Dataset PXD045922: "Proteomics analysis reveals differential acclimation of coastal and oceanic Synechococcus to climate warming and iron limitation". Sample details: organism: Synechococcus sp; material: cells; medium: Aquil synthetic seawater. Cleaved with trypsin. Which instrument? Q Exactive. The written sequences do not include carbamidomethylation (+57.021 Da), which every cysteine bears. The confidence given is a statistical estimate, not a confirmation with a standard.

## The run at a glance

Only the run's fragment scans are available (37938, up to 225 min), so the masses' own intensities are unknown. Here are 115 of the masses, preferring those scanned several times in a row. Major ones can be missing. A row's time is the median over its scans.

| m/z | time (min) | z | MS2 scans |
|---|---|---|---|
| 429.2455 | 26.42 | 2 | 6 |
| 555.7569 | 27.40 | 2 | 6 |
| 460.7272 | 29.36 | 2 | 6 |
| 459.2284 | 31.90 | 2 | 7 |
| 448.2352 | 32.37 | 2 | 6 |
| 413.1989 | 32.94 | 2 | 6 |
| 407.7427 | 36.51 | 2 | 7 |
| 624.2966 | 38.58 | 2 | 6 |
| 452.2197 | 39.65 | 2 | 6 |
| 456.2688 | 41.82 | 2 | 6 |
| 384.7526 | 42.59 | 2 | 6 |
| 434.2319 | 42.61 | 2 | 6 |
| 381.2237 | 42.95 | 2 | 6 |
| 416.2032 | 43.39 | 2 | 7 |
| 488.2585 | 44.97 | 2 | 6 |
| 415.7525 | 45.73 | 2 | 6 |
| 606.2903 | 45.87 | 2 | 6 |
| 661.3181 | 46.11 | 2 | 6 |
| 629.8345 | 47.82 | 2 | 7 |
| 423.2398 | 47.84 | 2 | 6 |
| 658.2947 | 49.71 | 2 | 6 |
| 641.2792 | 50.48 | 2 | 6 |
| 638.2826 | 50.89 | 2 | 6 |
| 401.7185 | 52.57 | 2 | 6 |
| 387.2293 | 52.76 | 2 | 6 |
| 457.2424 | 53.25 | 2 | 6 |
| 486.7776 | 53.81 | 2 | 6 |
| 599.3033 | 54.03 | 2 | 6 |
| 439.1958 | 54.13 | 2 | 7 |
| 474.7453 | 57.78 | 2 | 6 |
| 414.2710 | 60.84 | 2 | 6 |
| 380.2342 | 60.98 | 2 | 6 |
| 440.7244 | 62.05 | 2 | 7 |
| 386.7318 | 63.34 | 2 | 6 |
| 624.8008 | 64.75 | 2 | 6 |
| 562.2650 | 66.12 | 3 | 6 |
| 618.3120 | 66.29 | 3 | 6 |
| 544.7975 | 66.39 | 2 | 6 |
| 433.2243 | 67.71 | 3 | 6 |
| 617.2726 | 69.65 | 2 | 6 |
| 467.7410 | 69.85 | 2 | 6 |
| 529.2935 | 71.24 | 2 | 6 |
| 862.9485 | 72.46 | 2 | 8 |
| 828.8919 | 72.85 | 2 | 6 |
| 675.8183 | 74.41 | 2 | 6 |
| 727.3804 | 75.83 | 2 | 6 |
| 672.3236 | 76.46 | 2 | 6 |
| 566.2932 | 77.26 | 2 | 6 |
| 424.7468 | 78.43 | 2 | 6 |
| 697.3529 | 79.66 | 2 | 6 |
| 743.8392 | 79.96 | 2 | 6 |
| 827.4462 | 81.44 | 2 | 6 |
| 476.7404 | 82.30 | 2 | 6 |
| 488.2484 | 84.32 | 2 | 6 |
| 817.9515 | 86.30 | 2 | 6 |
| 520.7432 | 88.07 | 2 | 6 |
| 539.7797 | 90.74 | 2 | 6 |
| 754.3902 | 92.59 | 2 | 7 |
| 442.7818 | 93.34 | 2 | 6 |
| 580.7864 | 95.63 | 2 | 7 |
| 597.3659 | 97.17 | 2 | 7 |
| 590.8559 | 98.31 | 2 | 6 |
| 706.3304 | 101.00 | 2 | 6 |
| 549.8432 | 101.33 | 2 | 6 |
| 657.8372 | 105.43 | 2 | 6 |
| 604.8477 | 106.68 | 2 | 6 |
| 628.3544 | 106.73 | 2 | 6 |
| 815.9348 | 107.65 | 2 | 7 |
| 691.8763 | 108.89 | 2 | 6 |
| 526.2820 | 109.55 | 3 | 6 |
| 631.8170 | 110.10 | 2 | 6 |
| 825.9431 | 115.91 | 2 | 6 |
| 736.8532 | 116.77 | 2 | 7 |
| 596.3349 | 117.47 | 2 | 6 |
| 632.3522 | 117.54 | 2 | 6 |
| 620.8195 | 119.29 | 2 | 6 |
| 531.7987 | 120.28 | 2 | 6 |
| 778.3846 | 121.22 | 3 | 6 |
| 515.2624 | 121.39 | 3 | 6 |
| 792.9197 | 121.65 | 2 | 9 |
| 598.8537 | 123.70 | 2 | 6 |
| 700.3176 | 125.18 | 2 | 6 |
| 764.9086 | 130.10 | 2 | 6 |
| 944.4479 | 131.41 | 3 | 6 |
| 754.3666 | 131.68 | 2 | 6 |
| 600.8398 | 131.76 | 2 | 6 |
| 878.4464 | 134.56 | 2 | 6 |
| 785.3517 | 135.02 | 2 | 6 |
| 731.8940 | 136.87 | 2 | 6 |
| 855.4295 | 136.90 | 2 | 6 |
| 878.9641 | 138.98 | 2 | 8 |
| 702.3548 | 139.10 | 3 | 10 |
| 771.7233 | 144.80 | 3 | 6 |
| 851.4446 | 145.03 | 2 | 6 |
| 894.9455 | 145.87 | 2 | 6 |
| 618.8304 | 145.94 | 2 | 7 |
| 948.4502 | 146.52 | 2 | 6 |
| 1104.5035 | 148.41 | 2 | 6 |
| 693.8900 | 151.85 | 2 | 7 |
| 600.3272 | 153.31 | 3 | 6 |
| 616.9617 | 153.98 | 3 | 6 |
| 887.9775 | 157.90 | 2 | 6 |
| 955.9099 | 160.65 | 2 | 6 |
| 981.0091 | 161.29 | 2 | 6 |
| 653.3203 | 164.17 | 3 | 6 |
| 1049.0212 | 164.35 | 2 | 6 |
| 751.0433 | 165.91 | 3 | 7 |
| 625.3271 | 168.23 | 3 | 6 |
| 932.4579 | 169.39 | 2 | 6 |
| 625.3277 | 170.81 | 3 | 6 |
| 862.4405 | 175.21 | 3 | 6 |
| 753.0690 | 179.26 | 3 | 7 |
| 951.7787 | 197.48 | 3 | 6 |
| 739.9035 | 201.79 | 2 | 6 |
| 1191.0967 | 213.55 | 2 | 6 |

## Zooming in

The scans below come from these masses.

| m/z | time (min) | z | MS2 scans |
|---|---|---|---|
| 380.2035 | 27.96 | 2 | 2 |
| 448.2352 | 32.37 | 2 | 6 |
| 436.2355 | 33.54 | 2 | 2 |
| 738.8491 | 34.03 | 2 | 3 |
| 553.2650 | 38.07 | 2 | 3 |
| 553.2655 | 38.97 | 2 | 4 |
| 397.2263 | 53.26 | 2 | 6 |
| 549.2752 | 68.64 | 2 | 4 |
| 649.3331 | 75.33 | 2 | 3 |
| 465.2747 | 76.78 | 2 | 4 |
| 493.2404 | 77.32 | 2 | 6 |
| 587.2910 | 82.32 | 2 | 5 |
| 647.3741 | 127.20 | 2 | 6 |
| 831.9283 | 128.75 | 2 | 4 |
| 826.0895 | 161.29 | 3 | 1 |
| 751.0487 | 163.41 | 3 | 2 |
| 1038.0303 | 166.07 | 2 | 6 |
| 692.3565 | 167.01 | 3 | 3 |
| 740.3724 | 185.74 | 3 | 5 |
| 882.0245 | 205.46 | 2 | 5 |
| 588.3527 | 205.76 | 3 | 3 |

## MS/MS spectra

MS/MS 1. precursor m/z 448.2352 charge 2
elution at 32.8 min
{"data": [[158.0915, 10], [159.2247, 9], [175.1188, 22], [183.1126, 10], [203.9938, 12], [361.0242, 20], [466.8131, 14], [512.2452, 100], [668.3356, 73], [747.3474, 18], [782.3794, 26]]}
Match: LNGVSYSR
Conf.: 0.95
Fragment assignments: 158.0915: y1-NH3, 175.1188: y1, 512.2452: y4, 668.3356: y6, 782.3794: y7

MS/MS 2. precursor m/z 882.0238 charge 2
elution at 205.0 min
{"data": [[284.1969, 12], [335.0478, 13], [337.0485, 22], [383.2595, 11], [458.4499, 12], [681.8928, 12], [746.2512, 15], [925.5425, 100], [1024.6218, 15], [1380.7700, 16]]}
Match: IGLVQDLVPVLEQIAR
Conf.: 0.90
Fragment assignments: 284.1969: b3, 383.2595: b4, 681.8928: y12-H2O(2+), 925.5425: y8, 1024.6218: y9, 1380.7700: y12

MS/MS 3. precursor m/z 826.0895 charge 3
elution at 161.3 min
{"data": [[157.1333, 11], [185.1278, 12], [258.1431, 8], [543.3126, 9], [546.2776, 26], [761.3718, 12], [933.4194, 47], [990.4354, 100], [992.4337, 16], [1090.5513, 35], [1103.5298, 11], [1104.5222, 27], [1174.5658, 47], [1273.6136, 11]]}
Match: ALTTGVQYAQGLVALGGDDEQLEK
Conf.: 0.90
Fragment assignments: 157.1333: a2, 185.1278: b2, 258.1431: y2-H2O, 543.3126: b6, 761.3718: y6, 933.4194: y8, 990.4354: y9, 1090.5513: b11, 1103.5298: y10, 1174.5658: y11, 1273.6136: y12

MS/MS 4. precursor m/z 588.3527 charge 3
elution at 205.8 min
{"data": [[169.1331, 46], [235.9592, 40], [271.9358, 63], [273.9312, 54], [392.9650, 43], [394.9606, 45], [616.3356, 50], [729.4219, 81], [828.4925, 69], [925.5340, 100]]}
Match: IGLVQDLVPVLEQIAR
Conf.: 0.90
Fragment assignments: 616.3356: y5, 729.4219: y6, 828.4925: y7, 925.5340: y8

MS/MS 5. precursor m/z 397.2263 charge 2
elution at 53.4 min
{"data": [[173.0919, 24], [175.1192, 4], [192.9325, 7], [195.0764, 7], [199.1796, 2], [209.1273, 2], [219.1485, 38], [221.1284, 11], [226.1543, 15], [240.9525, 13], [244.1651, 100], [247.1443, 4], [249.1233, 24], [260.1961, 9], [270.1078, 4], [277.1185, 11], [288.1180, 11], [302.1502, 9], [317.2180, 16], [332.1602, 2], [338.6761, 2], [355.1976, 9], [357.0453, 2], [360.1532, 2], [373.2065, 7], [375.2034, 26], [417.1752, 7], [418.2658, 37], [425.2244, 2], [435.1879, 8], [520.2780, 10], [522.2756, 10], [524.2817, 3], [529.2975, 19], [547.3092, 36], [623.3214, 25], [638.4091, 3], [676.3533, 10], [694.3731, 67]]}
Match: VFETGIK
Conf.: 0.99
Fragment assignments: 219.1485: a2, 247.1443: b2, 260.1961: y2, 270.1078: internal-ETG-H2O, 288.1180: internal-ETG, 317.2180: y3, 418.2658: y4, 435.1879: internal-FETG, 529.2975: y5-H2O, 547.3092: y5, 694.3731: y6

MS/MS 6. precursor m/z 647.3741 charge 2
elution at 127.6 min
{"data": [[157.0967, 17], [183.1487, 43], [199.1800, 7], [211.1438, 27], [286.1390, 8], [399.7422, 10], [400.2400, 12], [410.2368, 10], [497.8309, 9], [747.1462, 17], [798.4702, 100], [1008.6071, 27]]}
Match: VGEPLPLAQLEK
Conf.: 0.90
Fragment assignments: 157.0967: b2, 183.1487: internal-PL-CO, 211.1438: internal-PL, 286.1390: b3, 399.7422: y7(2+), 410.2368: internal-PLAQ, 798.4702: y7, 1008.6071: y9

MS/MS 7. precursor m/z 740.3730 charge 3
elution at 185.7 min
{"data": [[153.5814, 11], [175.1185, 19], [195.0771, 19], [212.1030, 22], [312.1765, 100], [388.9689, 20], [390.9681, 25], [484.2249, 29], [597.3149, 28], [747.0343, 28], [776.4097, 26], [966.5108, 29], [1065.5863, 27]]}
Match: NPAGDDVALTAEVQQLLGDHR
Conf.: 0.90
Fragment assignments: 175.1185: y1, 195.0771: b2-NH3, 212.1030: b2, 312.1765: y2, 484.2249: y4, 597.3149: y5, 966.5108: y8, 1065.5863: y9

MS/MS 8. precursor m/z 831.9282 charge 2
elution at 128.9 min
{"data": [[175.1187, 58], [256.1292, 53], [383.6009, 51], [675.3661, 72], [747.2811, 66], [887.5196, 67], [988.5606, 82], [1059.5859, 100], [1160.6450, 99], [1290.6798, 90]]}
Match: AGDGTTTATVLAQAMVR
Conf.: 0.90
Fragment assignments: 175.1187: y1, 675.3661: y6, 887.5196: y8, 988.5606: y9, 1059.5859: y10, 1160.6450: y11

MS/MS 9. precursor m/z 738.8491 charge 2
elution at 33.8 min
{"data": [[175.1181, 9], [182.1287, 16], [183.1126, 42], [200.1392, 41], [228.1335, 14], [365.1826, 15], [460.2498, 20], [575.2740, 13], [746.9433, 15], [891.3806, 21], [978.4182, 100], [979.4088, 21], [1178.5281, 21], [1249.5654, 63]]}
Match: QVATVSSGGDDEVGR
Conf.: 0.99
Fragment assignments: 175.1181: y1, 200.1392: a2, 228.1335: b2, 460.2498: y4, 575.2740: y5, 891.3806: y9, 978.4182: y10, 1178.5281: y12, 1249.5654: y13

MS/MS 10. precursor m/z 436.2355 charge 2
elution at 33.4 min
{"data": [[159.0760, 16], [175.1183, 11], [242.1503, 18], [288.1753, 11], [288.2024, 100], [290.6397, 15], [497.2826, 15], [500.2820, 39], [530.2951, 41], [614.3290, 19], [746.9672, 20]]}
Match: TGVNPDIR
Conf.: 0.99
Fragment assignments: 159.0760: b2, 175.1183: y1, 288.2024: y2, 500.2820: y4, 614.3290: y5

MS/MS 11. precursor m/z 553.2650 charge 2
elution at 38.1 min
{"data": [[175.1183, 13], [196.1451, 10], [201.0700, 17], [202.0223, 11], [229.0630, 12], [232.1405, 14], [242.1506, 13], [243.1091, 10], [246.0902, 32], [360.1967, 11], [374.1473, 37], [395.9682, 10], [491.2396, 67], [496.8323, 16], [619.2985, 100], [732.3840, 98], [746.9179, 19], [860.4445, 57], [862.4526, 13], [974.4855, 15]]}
Match: MNQIQMQGR
Conf.: 0.99
Fragment assignments: 175.1183: y1, 229.0630: b2-NH3, 232.1405: y2, 242.1506: internal-QI, 243.1091: internal-NQ, 246.0902: b2, 360.1967: y3, 374.1473: b3, 491.2396: y4, 619.2985: y5, 732.3840: y6, 860.4445: y7, 974.4855: y8

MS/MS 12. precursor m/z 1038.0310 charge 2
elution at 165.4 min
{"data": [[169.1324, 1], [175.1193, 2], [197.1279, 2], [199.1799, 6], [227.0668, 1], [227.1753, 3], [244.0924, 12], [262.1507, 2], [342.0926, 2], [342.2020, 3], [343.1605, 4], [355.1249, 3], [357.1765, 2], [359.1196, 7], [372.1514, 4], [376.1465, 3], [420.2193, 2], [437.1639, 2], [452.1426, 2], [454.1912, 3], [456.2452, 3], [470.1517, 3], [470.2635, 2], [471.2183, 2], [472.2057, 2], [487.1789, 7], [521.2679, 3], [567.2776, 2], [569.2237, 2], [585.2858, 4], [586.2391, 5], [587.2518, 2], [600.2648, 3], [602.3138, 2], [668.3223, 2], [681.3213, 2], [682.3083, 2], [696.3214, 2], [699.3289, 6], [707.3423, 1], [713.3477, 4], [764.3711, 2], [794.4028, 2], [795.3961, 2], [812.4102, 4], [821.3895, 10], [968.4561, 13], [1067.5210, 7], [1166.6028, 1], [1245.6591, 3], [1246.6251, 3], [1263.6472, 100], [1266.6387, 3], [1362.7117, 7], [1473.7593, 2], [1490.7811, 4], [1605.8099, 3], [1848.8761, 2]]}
Match: LIDQDQVPVVFGGWTSASR
Conf.: 0.99
Fragment assignments: 169.1324: internal-VP-CO, 175.1193: y1, 197.1279: internal-VP, 199.1799: a2, 227.1753: b2, 244.0924: internal-DQ, 262.1507: y2, 342.2020: b3, 343.1605: internal-DQV, 357.1765: internal-IDQ, 359.1196: internal-DQD, 372.1514: internal-QDQ, 420.2193: y4, 470.2635: b4, 471.2183: internal-QDQV, 472.2057: internal-IDQD, 487.1789: internal-DQDQ, 521.2679: y5, 567.2776: b5-H2O, 585.2858: b5, 696.3214: b6-NH3, 707.3423: y6, 713.3477: b6, 764.3711: y7, 794.4028: b7-H2O, 795.3961: b7-NH3, 812.4102: b7, 821.3895: y8, 968.4561: y9, 1067.5210: y10, 1166.6028: y11, 1245.6591: y12-H2O, 1246.6251: y12-NH3, 1263.6472: y12, 1362.7117: y13, 1473.7593: y14-NH3, 1490.7811: y14, 1605.8099: y15, 1848.8761: y17

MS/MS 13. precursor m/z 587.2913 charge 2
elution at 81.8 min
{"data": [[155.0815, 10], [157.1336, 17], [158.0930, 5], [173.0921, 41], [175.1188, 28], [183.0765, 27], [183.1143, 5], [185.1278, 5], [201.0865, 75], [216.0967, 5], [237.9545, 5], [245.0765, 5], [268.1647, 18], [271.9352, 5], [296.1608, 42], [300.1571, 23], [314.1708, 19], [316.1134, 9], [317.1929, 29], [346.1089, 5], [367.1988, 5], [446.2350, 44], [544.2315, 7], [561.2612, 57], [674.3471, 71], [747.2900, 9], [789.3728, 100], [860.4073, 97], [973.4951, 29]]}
Match: EALADLDEAAR
Conf.: 0.99
Fragment assignments: 157.1336: internal-AL-CO, 158.0930: y1-NH3, 173.0921: a2, 175.1188: y1, 183.0765: b2-H2O, 185.1278: internal-AL, 201.0865: b2, 245.0765: internal-DE, 296.1608: b3-H2O, 300.1571: internal-LAD, 314.1708: b3, 316.1134: internal-DEA, 317.1929: y3, 367.1988: b4-H2O, 446.2350: y4, 544.2315: y5-NH3, 561.2612: y5, 674.3471: y6, 789.3728: y7, 860.4073: y8, 973.4951: y9

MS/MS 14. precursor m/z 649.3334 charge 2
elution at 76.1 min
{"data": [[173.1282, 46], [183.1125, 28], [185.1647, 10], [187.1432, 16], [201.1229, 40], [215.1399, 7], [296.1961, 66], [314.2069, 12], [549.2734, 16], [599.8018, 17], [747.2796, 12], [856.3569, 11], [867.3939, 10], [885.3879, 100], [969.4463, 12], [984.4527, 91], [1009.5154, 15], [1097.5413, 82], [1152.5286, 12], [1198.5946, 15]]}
Match: VTLVSESEGLNK with a sodium ion in place of a proton (+21.982 Da); the site is not settled
Conf.: 0.40
Fragment assignments: 173.1282: a2, 183.1125: b2-H2O, 187.1432: internal-TL-CO, 201.1229: b2, 215.1399: internal-TL, 296.1961: b3-H2O, 314.2069: b3, 549.2734: y10(2+), 599.8018: y11(2+), 867.3939: b8, 885.3879: y8, 984.4527: y9, 1097.5413: y10, 1198.5946: y11

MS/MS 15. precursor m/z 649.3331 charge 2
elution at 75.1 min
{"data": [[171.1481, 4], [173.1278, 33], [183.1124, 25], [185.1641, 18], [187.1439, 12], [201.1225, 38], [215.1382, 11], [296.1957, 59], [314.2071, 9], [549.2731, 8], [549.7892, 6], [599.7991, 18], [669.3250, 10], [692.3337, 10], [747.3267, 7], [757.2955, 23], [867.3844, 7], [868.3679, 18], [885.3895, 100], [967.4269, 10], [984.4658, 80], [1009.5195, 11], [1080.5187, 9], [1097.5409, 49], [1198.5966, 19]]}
Match: VTLVSESEGLNK with a sodium ion in place of a proton (+21.982 Da) (unlocalised)
Conf.: 0.40
Fragment assignments: 173.1278: a2, 183.1124: b2-H2O, 187.1439: internal-TL-CO, 201.1225: b2, 215.1382: internal-TL, 296.1957: b3-H2O, 314.2071: b3, 549.2731: y10(2+), 599.7991: y11(2+), 669.3250: y6, 867.3844: y8-H2O, 868.3679: y8-NH3, 885.3895: y8, 967.4269: y9-NH3, 984.4658: y9, 1080.5187: y10-NH3, 1097.5409: y10, 1198.5966: y11

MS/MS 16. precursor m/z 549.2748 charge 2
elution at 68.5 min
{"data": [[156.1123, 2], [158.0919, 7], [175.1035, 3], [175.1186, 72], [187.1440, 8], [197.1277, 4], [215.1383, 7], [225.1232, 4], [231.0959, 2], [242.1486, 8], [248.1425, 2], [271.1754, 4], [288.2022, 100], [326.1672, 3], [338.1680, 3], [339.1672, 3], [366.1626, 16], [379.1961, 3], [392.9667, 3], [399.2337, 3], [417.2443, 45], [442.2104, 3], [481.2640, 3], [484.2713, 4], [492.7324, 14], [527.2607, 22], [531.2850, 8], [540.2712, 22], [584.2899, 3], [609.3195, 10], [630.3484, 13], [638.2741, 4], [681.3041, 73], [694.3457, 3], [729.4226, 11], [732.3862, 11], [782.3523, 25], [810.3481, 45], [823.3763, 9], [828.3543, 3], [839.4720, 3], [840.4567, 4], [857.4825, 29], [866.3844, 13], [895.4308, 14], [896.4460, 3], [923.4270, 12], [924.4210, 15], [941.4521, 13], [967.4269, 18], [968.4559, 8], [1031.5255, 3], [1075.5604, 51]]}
Match: ITEVTDELR plus a sodium ion in place of a proton (+21.982 Da), site not determined
Conf.: 0.90
Fragment assignments: 158.0919: y1-NH3, 175.1186: y1, 187.1440: a2, 197.1277: b2-H2O, 215.1383: b2, 271.1754: y2-NH3, 288.2022: y2, 338.1680: a3, 366.1626: b3, 399.2337: y3-H2O, 417.2443: y3, 442.2104: y7(2+), 492.7324: y8(2+), 540.2712: precursor-H2O(2+), 681.3041: b6, 732.3862: y6, 782.3523: a7, 810.3481: b7, 866.3844: y7-NH3, 895.4308: a8, 923.4270: b8, 967.4269: y8-NH3

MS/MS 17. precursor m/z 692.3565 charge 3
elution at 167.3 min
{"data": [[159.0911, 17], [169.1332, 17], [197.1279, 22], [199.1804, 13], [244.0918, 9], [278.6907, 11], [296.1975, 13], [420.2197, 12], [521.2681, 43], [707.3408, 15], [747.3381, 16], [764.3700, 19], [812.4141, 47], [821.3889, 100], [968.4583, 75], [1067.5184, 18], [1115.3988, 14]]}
The same neutral mass as scan 12, in a different charge state, but 2 min later. Recurring here: that scan's b7, y4, y5, y6, y7, y8, y9 and y10.
Match: LIDQDQVPVVFGGWTSASR
Conf.: 0.90
Fragment assignments: 159.0911: immonium W, 169.1332: internal-VP-CO, 197.1279: internal-VP, 199.1804: a2, 244.0918: internal-DQ, 296.1975: internal-VPV, 420.2197: y4, 521.2681: y5, 707.3408: y6, 747.3381: y7-NH3, 764.3700: y7, 812.4141: b7, 821.3889: y8, 968.4583: y9, 1067.5184: y10

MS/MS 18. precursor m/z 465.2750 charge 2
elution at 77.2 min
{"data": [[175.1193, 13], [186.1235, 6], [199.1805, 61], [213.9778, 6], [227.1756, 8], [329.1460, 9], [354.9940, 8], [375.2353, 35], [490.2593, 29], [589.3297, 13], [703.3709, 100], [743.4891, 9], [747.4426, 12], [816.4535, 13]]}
Match: IINVDISR
Conf.: 0.99
Fragment assignments: 175.1193: y1, 199.1805: a2, 227.1756: b2, 329.1460: internal-NVD, 375.2353: y3, 490.2593: y4, 589.3297: y5, 703.3709: y6, 816.4535: y7

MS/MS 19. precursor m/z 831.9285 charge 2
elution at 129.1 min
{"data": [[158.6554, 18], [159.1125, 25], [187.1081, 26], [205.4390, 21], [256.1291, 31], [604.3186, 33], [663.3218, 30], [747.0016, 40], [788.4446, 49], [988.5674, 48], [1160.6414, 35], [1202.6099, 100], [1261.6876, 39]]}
Match: AGDGTTTATVLAQAMVR
Conf.: 0.90
Fragment assignments: 604.3186: y5, 788.4446: y7, 988.5674: y9, 1160.6414: y11, 1261.6876: y12

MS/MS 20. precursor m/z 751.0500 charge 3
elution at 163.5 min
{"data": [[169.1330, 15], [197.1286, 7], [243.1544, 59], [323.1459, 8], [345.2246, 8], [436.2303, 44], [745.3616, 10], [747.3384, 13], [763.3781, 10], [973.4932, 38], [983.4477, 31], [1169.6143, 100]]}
Match: HGGAIPETYGVPVEEIQEGIR
Conf.: 0.90
Fragment assignments: 169.1330: internal-VP-CO, 197.1286: internal-VP, 323.1459: b4, 345.2246: y3, 436.2303: b5, 763.3781: b8, 973.4932: y8, 983.4477: b10, 1169.6143: y10

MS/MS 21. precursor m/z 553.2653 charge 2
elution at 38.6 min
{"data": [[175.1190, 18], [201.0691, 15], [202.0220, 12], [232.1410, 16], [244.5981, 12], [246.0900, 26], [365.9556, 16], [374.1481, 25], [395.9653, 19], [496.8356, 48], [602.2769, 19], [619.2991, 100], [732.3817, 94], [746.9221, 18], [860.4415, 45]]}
The same precursor as scan 11. Recurring here: scan 11's b2, b3, y1, y2, y5, y6 and y7.
Match: MNQIQMQGR
Conf.: 0.99
Fragment assignments: 175.1190: y1, 232.1410: y2, 246.0900: b2, 374.1481: b3, 602.2769: y5-NH3, 619.2991: y5, 732.3817: y6, 860.4415: y7

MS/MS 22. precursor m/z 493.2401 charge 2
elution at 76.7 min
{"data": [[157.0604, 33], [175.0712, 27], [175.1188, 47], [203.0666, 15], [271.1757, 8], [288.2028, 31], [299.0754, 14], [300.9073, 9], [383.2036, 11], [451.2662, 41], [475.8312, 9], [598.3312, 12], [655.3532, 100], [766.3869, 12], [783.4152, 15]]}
Match: SDQGFYIR
Conf.: 0.99
Fragment assignments: 175.0712: a2, 175.1188: y1, 203.0666: b2, 271.1757: y2-NH3, 288.2028: y2, 451.2662: y3, 598.3312: y4, 655.3532: y5, 766.3869: y6-NH3, 783.4152: y6

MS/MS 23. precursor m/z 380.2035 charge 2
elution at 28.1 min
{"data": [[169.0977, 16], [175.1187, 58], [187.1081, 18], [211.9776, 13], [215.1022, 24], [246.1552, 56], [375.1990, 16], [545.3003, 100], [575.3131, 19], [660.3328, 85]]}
Match: VDGLEAR
Conf.: 0.99
Fragment assignments: 175.1187: y1, 187.1081: a2, 215.1022: b2, 246.1552: y2, 375.1990: y3, 545.3003: y5, 660.3328: y6

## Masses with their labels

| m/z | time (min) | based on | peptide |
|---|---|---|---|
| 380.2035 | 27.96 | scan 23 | VDGLEAR |
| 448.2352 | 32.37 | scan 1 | LNGVSYSR |
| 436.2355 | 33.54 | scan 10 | TGVNPDIR |
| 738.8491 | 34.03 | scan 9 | QVATVSSGGDDEVGR |
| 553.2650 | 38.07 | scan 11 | MNQIQMQGR |
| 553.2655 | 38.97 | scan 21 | MNQIQMQGR |
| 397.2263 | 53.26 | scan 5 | VFETGIK |
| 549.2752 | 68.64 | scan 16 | ITEVTDELR plus a sodium ion in place of a proton (+21.982 Da), site not determined |
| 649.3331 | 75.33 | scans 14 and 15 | VTLVSESEGLNK, carrying a sodium ion in place of a proton (+21.982 Da) at an undetermined site (only a guess) |
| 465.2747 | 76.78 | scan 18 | IINVDISR |
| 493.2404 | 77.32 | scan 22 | SDQGFYIR |
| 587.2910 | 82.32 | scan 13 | EALADLDEAAR |
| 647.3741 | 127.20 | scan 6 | VGEPLPLAQLEK |
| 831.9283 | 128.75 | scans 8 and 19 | AGDGTTTATVLAQAMVR |
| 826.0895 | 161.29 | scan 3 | ALTTGVQYAQGLVALGGDDEQLEK |
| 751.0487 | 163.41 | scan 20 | HGGAIPETYGVPVEEIQEGIR |
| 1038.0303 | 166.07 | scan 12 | LIDQDQVPVVFGGWTSASR |
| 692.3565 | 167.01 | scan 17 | LIDQDQVPVVFGGWTSASR |
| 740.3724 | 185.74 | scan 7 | NPAGDDVALTAEVQQLLGDHR |
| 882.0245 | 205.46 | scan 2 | IGLVQDLVPVLEQIAR |
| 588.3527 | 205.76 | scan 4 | IGLVQDLVPVLEQIAR |